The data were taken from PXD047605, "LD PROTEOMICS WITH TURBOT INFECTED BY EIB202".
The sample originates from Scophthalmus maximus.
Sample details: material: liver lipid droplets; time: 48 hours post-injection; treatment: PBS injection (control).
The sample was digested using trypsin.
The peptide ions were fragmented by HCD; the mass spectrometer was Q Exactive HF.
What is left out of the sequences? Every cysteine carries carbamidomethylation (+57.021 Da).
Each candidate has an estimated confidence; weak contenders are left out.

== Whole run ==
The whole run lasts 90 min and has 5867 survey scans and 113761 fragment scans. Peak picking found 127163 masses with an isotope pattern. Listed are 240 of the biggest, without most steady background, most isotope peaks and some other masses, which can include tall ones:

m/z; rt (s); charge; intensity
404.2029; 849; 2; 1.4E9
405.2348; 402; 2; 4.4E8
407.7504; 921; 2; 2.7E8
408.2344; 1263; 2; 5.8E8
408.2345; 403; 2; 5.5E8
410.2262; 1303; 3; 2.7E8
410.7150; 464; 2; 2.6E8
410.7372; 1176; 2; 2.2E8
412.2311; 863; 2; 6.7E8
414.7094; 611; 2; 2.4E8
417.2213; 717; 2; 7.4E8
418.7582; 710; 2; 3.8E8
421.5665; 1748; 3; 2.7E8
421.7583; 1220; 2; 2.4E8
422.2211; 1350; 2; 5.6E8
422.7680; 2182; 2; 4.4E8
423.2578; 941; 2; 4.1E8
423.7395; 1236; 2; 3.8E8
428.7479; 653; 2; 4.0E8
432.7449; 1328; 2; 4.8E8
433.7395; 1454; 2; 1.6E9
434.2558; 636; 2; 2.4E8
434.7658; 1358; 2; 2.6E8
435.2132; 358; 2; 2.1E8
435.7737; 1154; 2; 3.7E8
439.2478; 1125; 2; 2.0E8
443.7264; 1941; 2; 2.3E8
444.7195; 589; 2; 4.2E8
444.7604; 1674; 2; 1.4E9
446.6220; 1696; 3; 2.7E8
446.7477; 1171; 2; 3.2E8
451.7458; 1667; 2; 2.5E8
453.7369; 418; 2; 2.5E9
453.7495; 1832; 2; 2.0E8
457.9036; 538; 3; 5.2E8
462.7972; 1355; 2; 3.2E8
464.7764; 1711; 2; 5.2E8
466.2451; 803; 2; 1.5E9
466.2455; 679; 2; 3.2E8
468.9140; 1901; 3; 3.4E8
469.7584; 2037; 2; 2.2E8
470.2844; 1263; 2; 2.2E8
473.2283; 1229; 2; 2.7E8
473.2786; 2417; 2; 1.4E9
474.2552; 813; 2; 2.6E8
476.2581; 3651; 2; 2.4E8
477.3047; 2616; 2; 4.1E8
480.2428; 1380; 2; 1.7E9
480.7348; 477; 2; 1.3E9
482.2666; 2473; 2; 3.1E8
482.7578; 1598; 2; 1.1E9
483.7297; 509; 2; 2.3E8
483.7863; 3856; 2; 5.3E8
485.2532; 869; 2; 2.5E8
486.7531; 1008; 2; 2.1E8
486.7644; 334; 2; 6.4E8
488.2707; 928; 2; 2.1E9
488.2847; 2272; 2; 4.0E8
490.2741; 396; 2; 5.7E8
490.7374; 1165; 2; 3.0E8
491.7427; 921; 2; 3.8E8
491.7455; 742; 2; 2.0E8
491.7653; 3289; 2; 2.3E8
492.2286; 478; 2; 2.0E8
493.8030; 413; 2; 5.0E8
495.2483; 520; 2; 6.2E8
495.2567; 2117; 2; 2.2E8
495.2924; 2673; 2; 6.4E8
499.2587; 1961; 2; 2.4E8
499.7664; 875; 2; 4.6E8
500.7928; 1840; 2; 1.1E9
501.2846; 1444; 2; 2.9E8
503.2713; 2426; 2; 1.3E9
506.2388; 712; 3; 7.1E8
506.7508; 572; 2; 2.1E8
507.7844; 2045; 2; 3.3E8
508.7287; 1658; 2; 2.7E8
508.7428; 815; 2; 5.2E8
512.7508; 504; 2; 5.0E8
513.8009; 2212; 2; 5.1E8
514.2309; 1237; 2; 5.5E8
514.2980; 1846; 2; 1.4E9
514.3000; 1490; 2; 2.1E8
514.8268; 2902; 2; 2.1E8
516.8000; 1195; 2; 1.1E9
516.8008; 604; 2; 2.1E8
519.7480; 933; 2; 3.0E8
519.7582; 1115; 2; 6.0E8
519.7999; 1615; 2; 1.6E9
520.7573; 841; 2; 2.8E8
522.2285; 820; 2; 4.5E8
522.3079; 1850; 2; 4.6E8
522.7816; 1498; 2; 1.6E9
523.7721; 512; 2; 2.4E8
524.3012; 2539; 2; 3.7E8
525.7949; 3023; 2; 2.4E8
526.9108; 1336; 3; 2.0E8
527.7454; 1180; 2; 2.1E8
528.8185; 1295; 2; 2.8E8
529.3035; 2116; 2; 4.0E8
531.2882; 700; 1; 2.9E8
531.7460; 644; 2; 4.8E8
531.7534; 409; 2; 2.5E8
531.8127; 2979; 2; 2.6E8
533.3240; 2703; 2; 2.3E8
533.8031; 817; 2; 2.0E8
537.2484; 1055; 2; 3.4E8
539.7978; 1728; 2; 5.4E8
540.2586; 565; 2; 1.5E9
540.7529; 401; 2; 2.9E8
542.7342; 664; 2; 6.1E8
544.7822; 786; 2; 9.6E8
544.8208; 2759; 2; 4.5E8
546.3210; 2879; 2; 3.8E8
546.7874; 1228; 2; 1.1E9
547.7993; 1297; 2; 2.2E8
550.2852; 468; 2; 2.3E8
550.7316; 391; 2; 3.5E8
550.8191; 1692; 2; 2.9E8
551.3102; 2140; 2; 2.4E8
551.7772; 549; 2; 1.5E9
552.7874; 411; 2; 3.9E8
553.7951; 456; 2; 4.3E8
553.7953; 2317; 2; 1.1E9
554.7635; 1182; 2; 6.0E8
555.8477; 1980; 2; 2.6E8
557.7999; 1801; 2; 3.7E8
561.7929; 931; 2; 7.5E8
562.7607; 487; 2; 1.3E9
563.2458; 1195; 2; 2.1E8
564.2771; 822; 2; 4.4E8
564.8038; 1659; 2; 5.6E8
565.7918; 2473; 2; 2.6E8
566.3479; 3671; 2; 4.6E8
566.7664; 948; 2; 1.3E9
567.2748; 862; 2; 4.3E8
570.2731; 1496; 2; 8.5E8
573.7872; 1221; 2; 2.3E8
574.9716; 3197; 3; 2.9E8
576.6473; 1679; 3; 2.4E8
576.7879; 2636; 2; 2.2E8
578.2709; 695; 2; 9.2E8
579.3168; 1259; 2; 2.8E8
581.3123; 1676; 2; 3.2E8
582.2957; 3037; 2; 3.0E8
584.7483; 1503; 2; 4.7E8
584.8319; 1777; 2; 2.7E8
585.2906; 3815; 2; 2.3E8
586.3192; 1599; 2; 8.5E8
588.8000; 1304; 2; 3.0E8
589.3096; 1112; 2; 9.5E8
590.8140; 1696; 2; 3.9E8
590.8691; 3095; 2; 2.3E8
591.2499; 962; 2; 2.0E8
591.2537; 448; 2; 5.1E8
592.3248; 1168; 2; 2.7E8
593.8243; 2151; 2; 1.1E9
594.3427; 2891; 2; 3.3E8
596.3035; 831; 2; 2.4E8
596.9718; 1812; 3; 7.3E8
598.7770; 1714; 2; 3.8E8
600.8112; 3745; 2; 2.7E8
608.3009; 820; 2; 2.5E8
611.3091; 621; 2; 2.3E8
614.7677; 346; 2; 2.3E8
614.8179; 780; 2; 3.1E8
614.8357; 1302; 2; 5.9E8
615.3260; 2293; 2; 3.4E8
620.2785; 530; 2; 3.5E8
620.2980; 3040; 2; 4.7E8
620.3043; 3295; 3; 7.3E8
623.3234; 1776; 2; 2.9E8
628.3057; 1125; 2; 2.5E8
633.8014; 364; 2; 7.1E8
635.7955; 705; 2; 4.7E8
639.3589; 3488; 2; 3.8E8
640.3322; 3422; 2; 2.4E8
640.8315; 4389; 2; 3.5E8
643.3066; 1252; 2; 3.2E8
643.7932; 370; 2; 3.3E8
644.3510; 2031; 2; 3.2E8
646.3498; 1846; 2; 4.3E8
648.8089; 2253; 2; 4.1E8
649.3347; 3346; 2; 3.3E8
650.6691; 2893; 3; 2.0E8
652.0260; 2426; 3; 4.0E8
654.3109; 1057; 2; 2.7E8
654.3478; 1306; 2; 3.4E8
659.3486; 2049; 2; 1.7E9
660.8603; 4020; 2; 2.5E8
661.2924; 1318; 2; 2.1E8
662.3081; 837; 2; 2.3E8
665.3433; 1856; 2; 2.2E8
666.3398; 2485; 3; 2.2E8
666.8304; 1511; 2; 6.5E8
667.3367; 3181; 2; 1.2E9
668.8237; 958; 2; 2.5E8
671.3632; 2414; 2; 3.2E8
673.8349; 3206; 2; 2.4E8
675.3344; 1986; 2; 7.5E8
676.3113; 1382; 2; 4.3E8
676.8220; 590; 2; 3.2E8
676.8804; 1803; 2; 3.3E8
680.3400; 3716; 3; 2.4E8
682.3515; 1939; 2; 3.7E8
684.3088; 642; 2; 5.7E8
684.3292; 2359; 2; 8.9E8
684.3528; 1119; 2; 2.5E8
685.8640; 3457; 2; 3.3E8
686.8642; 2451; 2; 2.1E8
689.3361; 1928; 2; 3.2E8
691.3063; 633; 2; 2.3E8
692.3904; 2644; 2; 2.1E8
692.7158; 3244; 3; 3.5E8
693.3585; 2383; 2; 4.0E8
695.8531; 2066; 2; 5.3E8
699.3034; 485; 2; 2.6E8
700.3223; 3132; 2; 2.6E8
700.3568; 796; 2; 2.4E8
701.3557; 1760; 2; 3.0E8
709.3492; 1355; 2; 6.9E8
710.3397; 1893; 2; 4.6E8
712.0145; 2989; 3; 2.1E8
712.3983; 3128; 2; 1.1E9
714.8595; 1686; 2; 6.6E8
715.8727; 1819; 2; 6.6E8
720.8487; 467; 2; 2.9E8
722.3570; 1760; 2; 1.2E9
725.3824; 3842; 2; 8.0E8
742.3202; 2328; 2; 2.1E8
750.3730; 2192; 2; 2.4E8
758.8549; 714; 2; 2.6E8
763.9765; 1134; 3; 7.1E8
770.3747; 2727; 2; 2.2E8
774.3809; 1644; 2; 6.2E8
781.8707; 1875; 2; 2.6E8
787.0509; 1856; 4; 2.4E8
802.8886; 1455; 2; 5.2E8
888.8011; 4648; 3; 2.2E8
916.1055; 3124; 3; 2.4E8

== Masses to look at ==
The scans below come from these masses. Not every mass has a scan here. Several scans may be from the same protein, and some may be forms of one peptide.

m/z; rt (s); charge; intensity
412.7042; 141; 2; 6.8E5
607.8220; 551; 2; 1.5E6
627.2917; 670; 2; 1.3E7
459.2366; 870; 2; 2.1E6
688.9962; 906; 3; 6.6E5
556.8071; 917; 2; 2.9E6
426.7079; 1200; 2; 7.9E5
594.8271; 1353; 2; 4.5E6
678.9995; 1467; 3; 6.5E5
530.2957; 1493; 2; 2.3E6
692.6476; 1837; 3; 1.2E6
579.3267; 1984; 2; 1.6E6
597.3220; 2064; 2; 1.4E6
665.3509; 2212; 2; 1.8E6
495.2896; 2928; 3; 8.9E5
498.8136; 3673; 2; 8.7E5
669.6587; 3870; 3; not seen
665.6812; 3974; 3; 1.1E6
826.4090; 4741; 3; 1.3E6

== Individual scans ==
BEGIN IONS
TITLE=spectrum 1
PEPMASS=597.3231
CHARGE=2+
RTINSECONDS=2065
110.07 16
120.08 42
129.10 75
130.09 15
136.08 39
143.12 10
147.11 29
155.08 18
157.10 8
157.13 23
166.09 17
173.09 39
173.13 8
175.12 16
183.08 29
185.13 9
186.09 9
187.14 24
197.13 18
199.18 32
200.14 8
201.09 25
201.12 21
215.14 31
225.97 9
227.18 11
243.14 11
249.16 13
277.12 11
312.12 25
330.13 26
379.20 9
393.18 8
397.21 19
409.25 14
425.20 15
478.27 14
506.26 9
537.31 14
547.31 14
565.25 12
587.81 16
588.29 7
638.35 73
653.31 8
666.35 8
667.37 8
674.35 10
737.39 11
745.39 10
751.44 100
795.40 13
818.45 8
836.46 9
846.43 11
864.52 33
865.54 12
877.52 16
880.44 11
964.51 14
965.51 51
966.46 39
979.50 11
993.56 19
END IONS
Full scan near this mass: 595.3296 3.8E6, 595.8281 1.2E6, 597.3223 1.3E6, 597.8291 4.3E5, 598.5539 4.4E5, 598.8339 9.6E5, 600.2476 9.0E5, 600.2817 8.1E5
Peaks accounted for: 129.10 y1-18, 130.09 y1-17, 136.08 immonium Y, 147.11 y1, 173.09 a2, 183.08 b2-18, 201.09 b2, 312.12 b3-18, 330.13 b3, 393.18 int(TQY), 409.25 y3, 425.20 b4-18, 506.26 int(ITQY), 537.31 y4, 638.35 y5, 751.44 y6, 864.52 y7, 993.56 y8
Proposed peptide: EAEIITQYVK
ID confidence: 0.99
Other possibilities: n/a
Source protein: Poly [ADP-ribose] polymerase (PARP1, A0A8D3AS59)

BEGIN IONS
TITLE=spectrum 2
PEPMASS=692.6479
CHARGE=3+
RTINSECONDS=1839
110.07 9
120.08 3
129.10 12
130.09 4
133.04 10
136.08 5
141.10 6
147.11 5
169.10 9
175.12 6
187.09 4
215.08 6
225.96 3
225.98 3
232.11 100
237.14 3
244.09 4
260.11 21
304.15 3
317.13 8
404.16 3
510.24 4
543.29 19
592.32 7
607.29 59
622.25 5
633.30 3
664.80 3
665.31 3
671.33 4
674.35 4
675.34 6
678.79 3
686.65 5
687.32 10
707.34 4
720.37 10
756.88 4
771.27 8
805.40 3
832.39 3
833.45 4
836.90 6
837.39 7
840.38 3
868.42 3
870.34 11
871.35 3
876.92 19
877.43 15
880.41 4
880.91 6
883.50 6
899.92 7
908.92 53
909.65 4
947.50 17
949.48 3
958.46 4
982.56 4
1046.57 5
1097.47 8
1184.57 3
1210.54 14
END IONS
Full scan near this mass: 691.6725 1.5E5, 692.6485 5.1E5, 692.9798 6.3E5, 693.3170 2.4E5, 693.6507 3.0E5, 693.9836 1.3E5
Peaks accounted for: 110.07 immonium H, 133.04 a1, 175.12 y1, 232.11 a2, 237.14 int(HV), 260.11 b2, 304.15 y5(2+), 317.13 b3, 404.16 b4, 543.29 y5-64, 592.32 y10(2+), 607.29 y5, 622.25 b11(2+), 675.34 y12-64(2+), 678.79 b12(2+), 686.65 precursor-18(3+), 707.34 y12(2+), 720.37 y6, 756.88 y13(2+), 833.45 y7, 836.90 y14(2+), 837.39 y14(2+) iso1, 876.92 y16-64(2+), 880.41 y15(2+), 880.91 y15(2+) iso1, 883.50 y8-64, 899.92 y16-18(2+), 908.92 y16(2+), 947.50 y8, 958.46 y17(2+), 1046.57 y9
Proposed peptide: CVGSCVDDHVNLIPSM[Oxidation]TR
ID confidence: 0.99
Other possibilities: n/a
Source protein: Protein FAM136A (fam136a, A0A2U9CHH7)

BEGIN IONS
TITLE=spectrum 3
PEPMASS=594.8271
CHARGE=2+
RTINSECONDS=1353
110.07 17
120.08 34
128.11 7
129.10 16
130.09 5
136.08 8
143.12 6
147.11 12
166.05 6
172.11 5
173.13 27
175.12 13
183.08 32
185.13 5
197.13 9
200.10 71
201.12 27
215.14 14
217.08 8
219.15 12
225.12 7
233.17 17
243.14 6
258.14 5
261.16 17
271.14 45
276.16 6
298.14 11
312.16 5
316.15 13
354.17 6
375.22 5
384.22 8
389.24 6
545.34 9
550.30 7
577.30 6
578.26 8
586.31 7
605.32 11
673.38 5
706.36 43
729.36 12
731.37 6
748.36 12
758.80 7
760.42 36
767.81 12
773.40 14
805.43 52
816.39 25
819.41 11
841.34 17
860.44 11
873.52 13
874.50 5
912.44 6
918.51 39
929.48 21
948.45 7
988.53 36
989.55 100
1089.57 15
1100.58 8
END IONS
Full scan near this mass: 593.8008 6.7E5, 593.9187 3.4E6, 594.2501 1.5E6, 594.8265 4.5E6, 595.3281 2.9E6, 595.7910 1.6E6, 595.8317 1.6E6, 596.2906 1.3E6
Peaks accounted for: 129.10 y1-18, 130.09 y1-17, 147.11 y1, 172.11 a2, 183.08 b2-17, 185.13 int(AL), 200.10 b2, 215.14 int(EL-28), 217.08 int(SE), 225.12 int(EL-18), 243.14 int(EL), 258.14 y2-18, 271.14 b3, 276.16 y2, 384.22 b4, 389.24 y3, 550.30 y10-18(2+), 586.31 precursor-17(2+), 605.32 y5, 706.36 y6, 805.43 y7, 918.51 y8, 989.55 y9, 1100.58 y10-17
Proposed peptide: AQALVTSELEK
ID confidence: 0.99
Other possibilities: n/a
Source protein: Protein FAM136A (fam136a, A0A2U9CHH7)
Probably co-isolated: VTDISQGLVEK, 2+, precursor 594.83. Ions: 201.12 b2, 316.15 b3, 375.22 y3, 673.38 y6, 760.42 y7, 988.53 y9, 1089.57 y10

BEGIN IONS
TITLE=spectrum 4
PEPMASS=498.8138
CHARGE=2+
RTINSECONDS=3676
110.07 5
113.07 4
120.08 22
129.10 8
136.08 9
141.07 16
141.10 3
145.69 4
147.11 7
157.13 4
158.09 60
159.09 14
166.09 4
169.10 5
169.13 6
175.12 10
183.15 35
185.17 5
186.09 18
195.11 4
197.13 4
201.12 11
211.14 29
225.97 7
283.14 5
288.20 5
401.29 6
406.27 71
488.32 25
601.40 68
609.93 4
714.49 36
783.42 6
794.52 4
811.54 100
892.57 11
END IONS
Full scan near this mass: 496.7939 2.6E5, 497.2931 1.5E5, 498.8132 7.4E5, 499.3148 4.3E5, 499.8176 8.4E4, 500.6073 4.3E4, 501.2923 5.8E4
Peaks accounted for: 141.10 int(AP-28), 158.09 a2, 169.10 int(AP), 175.12 y1, 183.15 int(PL-28), 186.09 b2, 201.12 int(LS), 211.14 int(PL), 283.14 b3, 288.20 y2, 401.29 y3, 406.27 y7(2+), 488.32 y4, 601.40 y5, 714.49 y6, 794.52 y7-17, 811.54 y7
Proposed peptide: NAPLLSLLR
ID confidence: 0.99
Other possibilities: n/a
Source protein: NADH dehydrogenase [ubiquinone] 1 alpha subcomplex assembly factor 4 (NDUFAF4, A0A8D3B7H2)

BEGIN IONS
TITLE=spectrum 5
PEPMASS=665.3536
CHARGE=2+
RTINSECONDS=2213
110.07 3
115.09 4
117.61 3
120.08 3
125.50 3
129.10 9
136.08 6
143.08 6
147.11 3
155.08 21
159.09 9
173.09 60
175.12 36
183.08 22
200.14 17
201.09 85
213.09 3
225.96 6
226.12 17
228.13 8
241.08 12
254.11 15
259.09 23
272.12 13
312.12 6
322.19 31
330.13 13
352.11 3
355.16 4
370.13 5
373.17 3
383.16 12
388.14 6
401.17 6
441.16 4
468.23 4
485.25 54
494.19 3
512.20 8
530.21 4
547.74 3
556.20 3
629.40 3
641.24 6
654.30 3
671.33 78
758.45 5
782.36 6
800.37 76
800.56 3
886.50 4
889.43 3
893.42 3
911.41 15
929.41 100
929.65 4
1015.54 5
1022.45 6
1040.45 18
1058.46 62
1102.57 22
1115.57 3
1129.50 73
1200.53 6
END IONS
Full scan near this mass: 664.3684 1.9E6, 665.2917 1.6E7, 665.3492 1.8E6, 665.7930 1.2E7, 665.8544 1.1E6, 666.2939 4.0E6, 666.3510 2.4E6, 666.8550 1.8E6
Peaks accounted for: 175.12 y1, 200.14 a2, 228.13 b2, 629.40 y5, 758.45 y6, 782.36 b7-18, 800.37 b7, 886.50 y7, 1015.54 y8, 1102.57 y9
Proposed peptide: NISEQEVLEIR
ID confidence: 0.99
Other possibilities: n/a
Source protein: Lamin-L(III)-like (F2P81_005030, A0A6A4TCG3)
Probably co-isolated: EAAEEEWYFR, 2+, precursor 665.29. Ions: 201.09 b2, 272.12 b3, 322.19 y2, 401.17 b4, 485.25 y3, 530.21 b5, 671.33 y4, 929.41 y6, 1058.46 y7, 1129.50 y8, 1200.53 y9

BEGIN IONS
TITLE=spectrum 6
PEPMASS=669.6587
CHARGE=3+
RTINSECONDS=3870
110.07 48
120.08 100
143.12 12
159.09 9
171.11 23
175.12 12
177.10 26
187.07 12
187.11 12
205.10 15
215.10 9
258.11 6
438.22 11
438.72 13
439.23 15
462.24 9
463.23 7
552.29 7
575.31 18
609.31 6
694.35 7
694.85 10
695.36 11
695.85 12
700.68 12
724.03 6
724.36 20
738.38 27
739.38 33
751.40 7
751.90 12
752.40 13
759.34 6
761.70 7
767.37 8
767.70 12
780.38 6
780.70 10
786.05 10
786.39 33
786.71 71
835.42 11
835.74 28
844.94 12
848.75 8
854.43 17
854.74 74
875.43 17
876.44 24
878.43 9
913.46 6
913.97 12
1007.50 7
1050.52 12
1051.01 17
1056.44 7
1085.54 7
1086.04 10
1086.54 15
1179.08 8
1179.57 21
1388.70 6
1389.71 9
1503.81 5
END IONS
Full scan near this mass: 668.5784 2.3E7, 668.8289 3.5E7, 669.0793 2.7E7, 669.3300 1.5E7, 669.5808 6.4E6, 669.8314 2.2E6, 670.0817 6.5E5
Peaks accounted for: no assignments
Proposed peptide: not identified

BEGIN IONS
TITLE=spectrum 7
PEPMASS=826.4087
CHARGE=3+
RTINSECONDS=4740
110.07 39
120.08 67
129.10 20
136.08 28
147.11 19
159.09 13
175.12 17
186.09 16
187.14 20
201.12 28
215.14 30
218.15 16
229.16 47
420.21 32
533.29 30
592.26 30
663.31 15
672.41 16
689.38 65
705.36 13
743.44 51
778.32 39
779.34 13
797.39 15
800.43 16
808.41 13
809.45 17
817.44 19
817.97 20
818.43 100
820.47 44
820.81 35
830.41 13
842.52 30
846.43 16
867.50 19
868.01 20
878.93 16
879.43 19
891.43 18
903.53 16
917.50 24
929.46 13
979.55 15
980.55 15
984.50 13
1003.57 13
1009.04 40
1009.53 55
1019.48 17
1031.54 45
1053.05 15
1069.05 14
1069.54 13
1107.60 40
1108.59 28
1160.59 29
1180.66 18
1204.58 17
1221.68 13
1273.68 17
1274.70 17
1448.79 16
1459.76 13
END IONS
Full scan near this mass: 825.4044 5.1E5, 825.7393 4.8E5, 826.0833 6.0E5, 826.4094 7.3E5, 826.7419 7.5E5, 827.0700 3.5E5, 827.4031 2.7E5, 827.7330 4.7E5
Peaks accounted for: 120.08 immonium F, 129.10 y1-18, 147.11 y1, 187.14 a2, 201.12 y2-17, 215.14 b2, 218.15 y2, 420.21 y4, 533.29 y5, 592.26 b5, 663.31 b6, 689.38 y7, 778.32 b7, 800.43 y8-18, 818.43 y8, 917.50 y9, 1019.48 b9, 1031.54 y10, 1160.59 y11, 1273.68 y12
Proposed peptide: LTDDFADLQGQLENVEGVLSDAK
ID confidence: 0.99
Other possibilities: n/a
Source protein: Lamin-L(III)-like (F2P81_005030, A0A6A4TCG3)

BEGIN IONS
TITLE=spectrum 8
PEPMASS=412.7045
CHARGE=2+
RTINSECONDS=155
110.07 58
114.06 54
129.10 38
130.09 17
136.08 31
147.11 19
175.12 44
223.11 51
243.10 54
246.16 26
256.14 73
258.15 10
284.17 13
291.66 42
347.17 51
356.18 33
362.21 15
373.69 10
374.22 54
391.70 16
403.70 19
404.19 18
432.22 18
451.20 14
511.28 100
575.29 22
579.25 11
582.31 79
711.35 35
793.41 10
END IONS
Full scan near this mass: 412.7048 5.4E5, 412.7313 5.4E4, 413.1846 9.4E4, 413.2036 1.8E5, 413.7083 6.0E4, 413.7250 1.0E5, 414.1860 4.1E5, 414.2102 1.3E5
Peaks accounted for: 110.07 immonium H, 114.06 b1, 175.12 y1, 243.10 b2, 246.16 y2, 256.14 y4(2+), 291.66 y5(2+), 347.17 y6-18(2+), 356.18 y6(2+), 374.22 y3, 403.70 precursor-18(2+), 404.19 precursor-17(2+), 451.20 b4, 511.28 y4, 579.25 b5, 582.31 y5, 711.35 y6
Proposed peptide: [Acetyl]-AEAHQAR
ID confidence: 0.99
Other possibilities: n/a
Source protein: Protein FAM136A (fam136a, A0A2U9CHH7)

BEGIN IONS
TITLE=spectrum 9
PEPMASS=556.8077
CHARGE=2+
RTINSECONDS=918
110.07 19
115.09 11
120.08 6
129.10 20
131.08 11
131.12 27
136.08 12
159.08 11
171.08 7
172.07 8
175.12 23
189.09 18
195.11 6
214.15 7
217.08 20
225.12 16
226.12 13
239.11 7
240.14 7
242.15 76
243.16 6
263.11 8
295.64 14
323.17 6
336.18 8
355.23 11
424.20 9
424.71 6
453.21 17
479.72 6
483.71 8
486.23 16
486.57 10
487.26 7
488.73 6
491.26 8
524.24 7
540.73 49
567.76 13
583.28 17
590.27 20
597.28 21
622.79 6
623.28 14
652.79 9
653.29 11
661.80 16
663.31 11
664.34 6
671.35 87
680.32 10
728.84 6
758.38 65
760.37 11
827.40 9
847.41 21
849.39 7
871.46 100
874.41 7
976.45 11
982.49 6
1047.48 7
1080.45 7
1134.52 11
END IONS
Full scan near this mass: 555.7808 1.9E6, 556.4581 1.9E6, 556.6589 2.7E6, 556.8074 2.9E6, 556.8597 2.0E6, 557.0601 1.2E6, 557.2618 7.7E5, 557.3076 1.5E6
Peaks accounted for: 175.12 y1, 214.15 a2, 225.12 b2-17, 242.15 b2, 336.18 y6(2+), 355.23 b3, 487.26 y4, 491.26 y9-18(2+), 671.35 y6, 758.38 y7, 871.46 y8, 982.49 y9-17
Proposed peptide: LQLSPSPSQR
ID confidence: 0.99
Other possibilities: n/a
Source protein: Lamin-L(III)-like (F2P81_005030, A0A6A4TCG3)
Probably co-isolated: SEEKPHEENLEPPQSAESGLHYDR, 5+, precursor 556.46. Ions: 217.08 b2, 453.21 y3, 590.27 y4, 760.37 y6, 847.41 y7, 976.45 y8, 1047.48 y9, 1080.45 b9, 1134.52 y10

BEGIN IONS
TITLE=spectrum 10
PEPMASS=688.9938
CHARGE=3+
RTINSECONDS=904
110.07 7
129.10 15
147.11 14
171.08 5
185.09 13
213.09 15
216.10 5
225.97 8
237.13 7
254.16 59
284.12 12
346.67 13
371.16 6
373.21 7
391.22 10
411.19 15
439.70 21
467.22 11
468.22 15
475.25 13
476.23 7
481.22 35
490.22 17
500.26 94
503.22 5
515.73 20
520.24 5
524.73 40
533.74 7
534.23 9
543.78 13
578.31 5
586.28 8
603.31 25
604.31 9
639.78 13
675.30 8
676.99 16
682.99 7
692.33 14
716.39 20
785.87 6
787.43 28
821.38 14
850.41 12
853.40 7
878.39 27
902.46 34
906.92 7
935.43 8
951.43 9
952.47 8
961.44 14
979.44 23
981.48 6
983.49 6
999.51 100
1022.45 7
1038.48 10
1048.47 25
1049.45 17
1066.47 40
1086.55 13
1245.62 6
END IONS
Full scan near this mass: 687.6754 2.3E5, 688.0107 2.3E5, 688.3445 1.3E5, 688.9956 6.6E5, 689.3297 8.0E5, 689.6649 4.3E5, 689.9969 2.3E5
Peaks accounted for: 110.07 immonium H, 129.10 y1-18, 147.11 y1, 185.09 int(SP), 213.09 int(PD), 237.13 b2-17, 254.16 b2, 284.12 int(PDA), 346.67 b5(2+), 371.16 int(SPDA), 373.21 b3-18, 391.22 b3, 411.19 b6(2+), 439.70 b7(2+), 475.25 y4, 481.22 b8-18(2+), 490.22 b8(2+), 500.26 y9(2+), 524.73 b9-18(2+), 533.74 b9(2+), 534.23 b9(2+) iso1, 543.78 y10(2+), 586.28 y5-17, 603.31 y5, 639.78 b11(2+), 675.30 b12(2+), 682.99 precursor-18(3+), 692.33 b5, 716.39 y6, 787.43 y7, 821.38 b6, 878.39 b7, 902.46 y8, 951.43 b17-17(2+), 961.44 b8-18, 979.44 b8, 981.48 y9-18, 999.51 y9, 1038.48 a9, 1048.47 b9-18, 1049.45 b9-17, 1066.47 b9, 1086.55 y10
Proposed peptide: RPHWDEGTSPDALQQAEK
ID confidence: 0.99
Other possibilities: n/a
Source protein: Large subunit GTPase 1 homolog (LSG1, A0A8D3CN68)

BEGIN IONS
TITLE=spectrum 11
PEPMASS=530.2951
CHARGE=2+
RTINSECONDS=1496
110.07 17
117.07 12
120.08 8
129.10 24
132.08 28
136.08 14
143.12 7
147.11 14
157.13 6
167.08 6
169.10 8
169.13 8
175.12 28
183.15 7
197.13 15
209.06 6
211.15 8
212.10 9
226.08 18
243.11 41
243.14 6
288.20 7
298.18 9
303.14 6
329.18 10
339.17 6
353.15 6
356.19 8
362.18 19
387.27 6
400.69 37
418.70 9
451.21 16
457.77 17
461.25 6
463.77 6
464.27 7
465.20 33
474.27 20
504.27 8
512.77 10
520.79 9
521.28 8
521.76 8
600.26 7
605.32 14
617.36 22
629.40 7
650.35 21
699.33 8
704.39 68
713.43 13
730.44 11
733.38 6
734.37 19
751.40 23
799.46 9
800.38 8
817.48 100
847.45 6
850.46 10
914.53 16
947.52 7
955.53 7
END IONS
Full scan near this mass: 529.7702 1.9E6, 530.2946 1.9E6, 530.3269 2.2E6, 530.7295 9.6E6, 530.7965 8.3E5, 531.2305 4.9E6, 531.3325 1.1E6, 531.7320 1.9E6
Peaks accounted for: 175.12 y1, 226.08 b2-17, 243.11 b2, 288.20 y2, 339.17 b3-17, 356.19 b3, 464.27 y8-18(2+), 617.36 y5, 704.39 y6, 799.46 y7-18, 817.48 y7
Proposed peptide: NQLSSEILR
ID confidence: 0.99
Other possibilities: n/a
Source protein: Lamin-L(III)-like (F2P81_005030, A0A6A4TCG3)
Probably co-isolated: LPVTPGSVYK, 2+, precursor 530.81. Ions: 147.11 y1, 211.15 b2, 650.35 y6, 751.40 y7, 850.46 y8, 947.52 y9

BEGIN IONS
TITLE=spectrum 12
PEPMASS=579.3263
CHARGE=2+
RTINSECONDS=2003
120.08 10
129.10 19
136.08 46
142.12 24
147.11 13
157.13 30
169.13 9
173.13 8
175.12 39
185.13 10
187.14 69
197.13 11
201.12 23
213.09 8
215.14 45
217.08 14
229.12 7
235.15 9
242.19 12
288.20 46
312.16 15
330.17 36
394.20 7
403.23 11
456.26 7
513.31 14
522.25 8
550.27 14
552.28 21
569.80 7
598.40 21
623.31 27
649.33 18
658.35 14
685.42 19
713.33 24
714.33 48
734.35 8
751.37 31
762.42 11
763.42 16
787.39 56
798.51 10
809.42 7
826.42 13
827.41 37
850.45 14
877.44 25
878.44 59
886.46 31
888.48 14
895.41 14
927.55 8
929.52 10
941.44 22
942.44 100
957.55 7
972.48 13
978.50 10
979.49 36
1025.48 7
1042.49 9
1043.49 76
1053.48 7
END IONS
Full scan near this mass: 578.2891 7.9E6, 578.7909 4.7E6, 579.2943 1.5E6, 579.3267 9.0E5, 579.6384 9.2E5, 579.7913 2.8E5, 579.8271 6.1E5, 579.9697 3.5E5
Peaks accounted for: no assignments
Proposed peptide: unknown
Some peaks fit a peptide that may have been co-isolated: ITDLYM[Oxidation]DLR, 2+, precursor 578.29. Ions: 175.12 y1, 215.14 b2, 288.20 y2, 330.17 b3, 403.23 y3, 550.27 y4, 713.33 y5, 941.44 y7

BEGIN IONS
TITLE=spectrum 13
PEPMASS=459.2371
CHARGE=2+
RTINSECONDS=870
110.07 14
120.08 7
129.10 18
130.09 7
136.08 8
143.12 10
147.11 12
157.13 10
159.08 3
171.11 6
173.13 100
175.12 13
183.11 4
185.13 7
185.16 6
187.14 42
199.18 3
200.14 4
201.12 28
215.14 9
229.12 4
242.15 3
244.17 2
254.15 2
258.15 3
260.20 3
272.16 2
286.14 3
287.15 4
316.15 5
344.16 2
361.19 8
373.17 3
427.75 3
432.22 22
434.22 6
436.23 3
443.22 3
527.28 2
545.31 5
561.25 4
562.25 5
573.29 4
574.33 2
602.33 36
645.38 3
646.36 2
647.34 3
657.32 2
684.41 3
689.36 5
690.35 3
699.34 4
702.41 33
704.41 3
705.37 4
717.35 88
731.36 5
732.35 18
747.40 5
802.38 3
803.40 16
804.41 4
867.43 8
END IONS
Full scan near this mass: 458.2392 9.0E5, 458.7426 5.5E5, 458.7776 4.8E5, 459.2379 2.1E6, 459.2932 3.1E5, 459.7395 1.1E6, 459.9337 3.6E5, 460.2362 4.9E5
Peaks accounted for: 143.12 int(GL-28), 157.13 int(LA-28), 171.11 int(GL), 173.13 a2, 175.12 y1, 183.11 b2-18, 185.13 int(LA), 201.12 b2, 229.12 int(LD), 242.15 int(GLA), 286.14 int(LDG), 316.15 b3, 344.16 y3-17, 361.19 y3, 373.17 b4, 432.22 y4, 545.31 y5, 602.33 y6, 699.34 y7-18, 717.35 y7
Proposed peptide: SLDGLAGER
ID confidence: 0.99
Other possibilities: n/a
Source protein: Lamin-L(III)-like (F2P81_005030, A0A6A4TCG3)

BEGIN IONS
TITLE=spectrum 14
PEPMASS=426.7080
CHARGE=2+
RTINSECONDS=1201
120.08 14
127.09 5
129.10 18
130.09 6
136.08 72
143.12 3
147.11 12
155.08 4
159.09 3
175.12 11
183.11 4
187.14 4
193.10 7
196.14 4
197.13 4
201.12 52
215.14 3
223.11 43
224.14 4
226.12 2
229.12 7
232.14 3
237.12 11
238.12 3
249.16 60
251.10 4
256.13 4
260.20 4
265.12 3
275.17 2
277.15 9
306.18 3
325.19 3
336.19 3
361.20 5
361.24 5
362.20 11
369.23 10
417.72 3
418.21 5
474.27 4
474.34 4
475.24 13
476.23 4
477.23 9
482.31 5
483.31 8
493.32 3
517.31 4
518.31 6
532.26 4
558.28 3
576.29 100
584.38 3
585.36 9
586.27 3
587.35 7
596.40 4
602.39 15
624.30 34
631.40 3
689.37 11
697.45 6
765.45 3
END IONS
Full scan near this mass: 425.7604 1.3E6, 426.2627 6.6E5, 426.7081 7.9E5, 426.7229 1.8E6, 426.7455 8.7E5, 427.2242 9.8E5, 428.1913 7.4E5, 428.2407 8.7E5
Peaks accounted for: 120.08 immonium F, 129.10 y1-18, 130.09 y1-17, 147.11 y1, 201.12 a2, 229.12 b2, 275.17 y3, 362.20 y4, 477.23 y5, 624.30 y6
Proposed peptide: DLFDSGAK
ID confidence: 0.85
Other possibilities: n/a
Source protein: Protein FAM136A (fam136a, A0A2U9CHH7)

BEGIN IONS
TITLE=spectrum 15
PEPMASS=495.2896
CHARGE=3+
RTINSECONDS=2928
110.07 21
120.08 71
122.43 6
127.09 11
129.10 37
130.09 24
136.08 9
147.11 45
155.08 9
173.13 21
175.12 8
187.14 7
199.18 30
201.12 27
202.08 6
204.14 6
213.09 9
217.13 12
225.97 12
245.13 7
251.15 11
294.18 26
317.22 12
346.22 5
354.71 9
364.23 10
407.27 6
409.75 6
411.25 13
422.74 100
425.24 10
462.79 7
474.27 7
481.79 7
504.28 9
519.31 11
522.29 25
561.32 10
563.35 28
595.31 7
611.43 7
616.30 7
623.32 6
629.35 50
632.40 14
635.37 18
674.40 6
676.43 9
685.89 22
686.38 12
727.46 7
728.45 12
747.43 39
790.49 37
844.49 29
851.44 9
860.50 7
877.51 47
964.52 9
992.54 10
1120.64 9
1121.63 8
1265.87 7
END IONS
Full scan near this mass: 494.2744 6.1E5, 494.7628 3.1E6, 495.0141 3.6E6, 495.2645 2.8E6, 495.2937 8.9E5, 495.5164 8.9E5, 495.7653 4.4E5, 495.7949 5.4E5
Peaks accounted for: 110.07 immonium H, 120.08 immonium F, 129.10 y1-18, 130.09 y1-17, 147.11 y1, 199.18 a2, 204.14 y3(2+), 251.15 int(LH), 294.18 y2, 346.22 b3-18, 364.23 b3, 407.27 y3, 425.24 b7(2+), 481.79 b8(2+), 504.28 y4-18, 522.29 y4, 629.35 y10(2+), 635.37 y5, 685.89 y11(2+), 877.51 y7, 992.54 y8, 1120.64 y9
Proposed peptide: LLHKDELLDIFK
ID confidence: 0.99
Other possibilities: n/a
Source protein: Large subunit GTPase 1 homolog (LSG1, A0A8D3CN68)

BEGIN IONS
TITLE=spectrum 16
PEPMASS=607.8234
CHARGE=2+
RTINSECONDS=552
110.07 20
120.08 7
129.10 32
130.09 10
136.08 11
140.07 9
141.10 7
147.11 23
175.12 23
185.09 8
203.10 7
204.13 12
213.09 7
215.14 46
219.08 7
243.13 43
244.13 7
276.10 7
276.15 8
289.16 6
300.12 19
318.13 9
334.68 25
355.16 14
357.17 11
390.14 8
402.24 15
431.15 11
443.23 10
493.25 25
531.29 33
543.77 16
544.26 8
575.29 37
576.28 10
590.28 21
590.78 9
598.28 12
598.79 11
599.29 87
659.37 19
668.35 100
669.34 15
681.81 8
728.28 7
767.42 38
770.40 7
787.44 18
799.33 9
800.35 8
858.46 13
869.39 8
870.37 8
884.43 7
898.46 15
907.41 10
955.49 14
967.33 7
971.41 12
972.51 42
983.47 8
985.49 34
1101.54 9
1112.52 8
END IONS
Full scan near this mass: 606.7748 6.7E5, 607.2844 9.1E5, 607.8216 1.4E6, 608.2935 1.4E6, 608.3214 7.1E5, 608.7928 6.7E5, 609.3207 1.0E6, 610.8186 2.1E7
Peaks accounted for: 129.10 y1-18, 130.09 y1-17, 147.11 y1, 215.14 a2, 243.13 b2, 276.15 y2, 357.17 b3, 659.37 y6, 770.40 y7-17, 787.44 y7, 858.46 y8, 955.49 y9-17, 972.51 y9, 1101.54 y10
Proposed peptide: LENAQQAALEK
ID confidence: 0.99
Other possibilities: n/a
Source protein: Lamin-L(III)-like (F2P81_005030, A0A6A4TCG3)
Probably co-isolated: ETSMVHELNR, 2+, precursor 608.29. Ions: 175.12 y1, 289.16 y2, 318.13 b3, 402.24 y3, 668.35 y5, 767.42 y6, 985.49 y8

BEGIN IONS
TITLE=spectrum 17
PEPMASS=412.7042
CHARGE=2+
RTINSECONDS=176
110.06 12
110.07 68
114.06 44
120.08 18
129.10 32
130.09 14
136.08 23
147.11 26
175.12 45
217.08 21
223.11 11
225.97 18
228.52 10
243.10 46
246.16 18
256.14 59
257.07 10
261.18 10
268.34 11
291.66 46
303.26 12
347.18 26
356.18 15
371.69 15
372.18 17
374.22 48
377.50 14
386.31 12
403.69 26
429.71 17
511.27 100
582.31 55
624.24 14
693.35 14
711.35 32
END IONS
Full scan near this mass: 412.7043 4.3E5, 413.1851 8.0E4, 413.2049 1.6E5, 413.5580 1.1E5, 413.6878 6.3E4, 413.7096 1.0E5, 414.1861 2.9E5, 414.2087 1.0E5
The same precursor as scan 8 and at about the same time. Recurring here: that scan's y1, y2, y3, y4, y4(2+), y5, y5(2+) and y6(2+).
Peaks accounted for: 110.07 immonium H, 114.06 b1, 175.12 y1, 243.10 b2, 246.16 y2, 256.14 y4(2+), 291.66 y5(2+), 347.18 y6-18(2+), 356.18 y6(2+), 374.22 y3, 511.27 y4, 582.31 y5
Proposed peptide: [Acetyl]-AEAHQAR
ID confidence: 0.99
Other possibilities: n/a
Source protein: Protein FAM136A (fam136a, A0A2U9CHH7)

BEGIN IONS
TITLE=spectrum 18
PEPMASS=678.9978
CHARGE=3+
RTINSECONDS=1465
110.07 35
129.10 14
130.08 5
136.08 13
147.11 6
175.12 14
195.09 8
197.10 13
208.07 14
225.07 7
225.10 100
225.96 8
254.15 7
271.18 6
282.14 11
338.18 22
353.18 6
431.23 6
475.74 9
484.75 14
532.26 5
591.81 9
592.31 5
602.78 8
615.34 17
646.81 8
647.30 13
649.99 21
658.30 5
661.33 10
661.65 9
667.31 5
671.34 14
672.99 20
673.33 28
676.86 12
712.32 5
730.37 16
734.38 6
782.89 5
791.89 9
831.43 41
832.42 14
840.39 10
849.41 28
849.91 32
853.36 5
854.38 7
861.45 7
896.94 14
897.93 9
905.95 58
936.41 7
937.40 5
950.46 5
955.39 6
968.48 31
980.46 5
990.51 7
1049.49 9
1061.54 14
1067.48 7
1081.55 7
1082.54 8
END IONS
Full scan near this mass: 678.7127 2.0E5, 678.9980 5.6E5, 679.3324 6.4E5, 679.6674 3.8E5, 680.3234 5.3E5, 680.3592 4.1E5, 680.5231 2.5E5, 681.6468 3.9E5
Peaks accounted for: 110.07 immonium H, 175.12 y1, 197.10 a2, 225.10 b2, 338.18 b3, 431.23 y3, 475.74 y8-18(2+), 484.75 y8(2+), 591.81 y10(2+), 602.78 b11(2+), 649.99 y17(3+), 672.99 precursor-18(3+), 673.33 precursor-17(3+), 676.86 y12(2+), 730.37 y6, 734.38 y13(2+), 782.89 y14-18(2+), 791.89 y14(2+), 831.43 y7, 840.39 y15-18(2+), 849.41 y15(2+), 849.91 y15(2+) iso1, 853.36 b8, 896.94 y16-18(2+), 905.95 y16(2+), 936.41 b9-18, 968.48 y8, 1049.49 b10-18, 1067.48 b10
Proposed peptide: SHLDDDGLTLHTDAIQQR
ID confidence: 0.99
Other possibilities: n/a
Source protein: phosphatidylinositol-3,5-bisphosphate 3-phosphatase (F2P81_013643, A0A6A4SK12)

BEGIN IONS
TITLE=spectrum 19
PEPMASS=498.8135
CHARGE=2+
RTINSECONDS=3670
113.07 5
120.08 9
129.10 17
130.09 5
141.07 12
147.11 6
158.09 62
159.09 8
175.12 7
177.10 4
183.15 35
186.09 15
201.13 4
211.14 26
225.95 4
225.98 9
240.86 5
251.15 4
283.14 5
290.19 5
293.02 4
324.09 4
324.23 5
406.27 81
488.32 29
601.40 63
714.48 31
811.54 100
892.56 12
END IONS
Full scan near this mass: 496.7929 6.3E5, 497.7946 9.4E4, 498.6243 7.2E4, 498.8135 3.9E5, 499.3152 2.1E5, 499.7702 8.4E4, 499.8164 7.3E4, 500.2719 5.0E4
Same precursor as scan 4 and at about the same time. Recurring here: that scan's b2, b3, y1, y4, y5, y6, y7 and y7(2+).
Peaks accounted for: 158.09 a2, 175.12 y1, 183.15 int(PL-28), 186.09 b2, 201.13 int(LS), 211.14 int(PL), 283.14 b3, 324.23 int(PLL), 406.27 y7(2+), 488.32 y4, 601.40 y5, 714.48 y6, 811.54 y7
Proposed peptide: NAPLLSLLR
ID confidence: 0.99
Other possibilities: n/a
Source protein: NADH dehydrogenase [ubiquinone] 1 alpha subcomplex assembly factor 4 (NDUFAF4, A0A8D3B7H2)

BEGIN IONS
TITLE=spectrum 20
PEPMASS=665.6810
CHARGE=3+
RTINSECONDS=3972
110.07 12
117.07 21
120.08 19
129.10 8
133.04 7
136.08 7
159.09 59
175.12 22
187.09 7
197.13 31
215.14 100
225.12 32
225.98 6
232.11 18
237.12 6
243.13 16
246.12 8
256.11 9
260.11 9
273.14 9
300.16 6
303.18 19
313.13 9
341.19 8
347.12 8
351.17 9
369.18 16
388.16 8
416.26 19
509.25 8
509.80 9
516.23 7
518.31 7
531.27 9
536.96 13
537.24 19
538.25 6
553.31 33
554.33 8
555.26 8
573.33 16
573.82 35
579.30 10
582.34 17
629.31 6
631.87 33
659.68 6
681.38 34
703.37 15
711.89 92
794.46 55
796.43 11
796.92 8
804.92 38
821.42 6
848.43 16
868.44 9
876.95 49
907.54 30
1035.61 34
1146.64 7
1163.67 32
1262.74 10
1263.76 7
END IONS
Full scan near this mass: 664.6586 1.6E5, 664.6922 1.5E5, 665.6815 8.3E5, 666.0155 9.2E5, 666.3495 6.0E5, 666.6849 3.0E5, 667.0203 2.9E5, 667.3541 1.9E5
Peaks accounted for: 110.07 immonium H, 133.04 immonium C(cam), 159.09 immonium W, 175.12 y1, 215.14 a2, 225.12 b2-18, 232.11 int(CV-28), 243.13 b2, 260.11 int(CV), 300.16 b3, 303.18 y2, 347.12 int(WC), 369.18 b4-18, 388.16 int(CVQ), 416.26 y3, 509.80 y8-17(2+), 516.23 int(CVQQ), 518.31 y8(2+), 553.31 y4, 555.26 b5-18, 573.82 y9-17(2+), 582.34 y9(2+), 631.87 y10(2+), 659.68 precursor-18(3+), 681.38 y5, 703.37 y11-17(2+), 711.89 y11(2+), 794.46 y6, 804.92 y12(2+), 848.43 y13(2+), 868.44 y14-17(2+), 876.95 y14(2+), 907.54 y7, 1035.61 y8, 1146.64 y9-17, 1163.67 y9, 1262.74 y10
Proposed peptide: ELGSWCVQQILQHIQR
ID confidence: 0.99
Other possibilities: n/a
Source protein: N-acylglucosamine 2-epimerase (LOC118317087, A0A8D3CBD1)

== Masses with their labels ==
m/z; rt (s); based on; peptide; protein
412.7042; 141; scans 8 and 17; [Acetyl]-AEAHQAR; fam136a
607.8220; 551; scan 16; LENAQQAALEK; Lamin-L(III)-like (A0A6A4TCG3)
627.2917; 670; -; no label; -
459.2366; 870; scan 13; SLDGLAGER; Lamin-L(III)-like (A0A6A4TCG3)
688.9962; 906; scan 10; RPHWDEGTSPDALQQAEK; LSG1
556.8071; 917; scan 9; LQLSPSPSQR; Lamin-L(III)-like (A0A6A4TCG3)
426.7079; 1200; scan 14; DLFDSGAK; fam136a
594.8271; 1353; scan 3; AQALVTSELEK; fam136a
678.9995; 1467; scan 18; SHLDDDGLTLHTDAIQQR; phosphatidylinositol-3,5-bisphosphate 3-phosphatase (A0A6A4SK12)
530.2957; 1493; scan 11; NQLSSEILR; Lamin-L(III)-like (A0A6A4TCG3)
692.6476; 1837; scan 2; CVGSCVDDHVNLIPSM[Oxidation]TR; fam136a
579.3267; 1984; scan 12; no label; -
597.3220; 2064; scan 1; EAEIITQYVK; PARP1
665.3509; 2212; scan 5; NISEQEVLEIR; Lamin-L(III)-like (A0A6A4TCG3)
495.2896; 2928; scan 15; LLHKDELLDIFK; LSG1
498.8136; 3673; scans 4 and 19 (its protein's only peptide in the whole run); NAPLLSLLR; NDUFAF4 (rests on one peptide)
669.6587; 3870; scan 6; no label; -
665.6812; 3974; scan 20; ELGSWCVQQILQHIQR; N-acylglucosamine 2-epimerase (A0A8D3CBD1)
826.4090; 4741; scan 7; LTDDFADLQGQLENVEGVLSDAK; Lamin-L(III)-like (A0A6A4TCG3)

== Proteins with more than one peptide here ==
- Scans 2, 3, 8, 14 and 17: 4 peptides of Protein FAM136A (fam136a, A0A2U9CHH7). These scans cover residues 2-8, 64-74, 92-99 and 110-127 of its 138 residues.
- Scans 5, 7, 9, 11, 13 and 16: 6 peptides of Lamin-L(III)-like (F2P81_005030, A0A6A4TCG3). These scans cover residues 324-332, 391-422, 442-452, 504-514 and 620-629 of its 901 residues.
- Scans 10 and 15: 2 peptides of Large subunit GTPase 1 homolog (LSG1, A0A8D3CN68). These scans cover residues 116-133 and 346-357 of its 618 residues.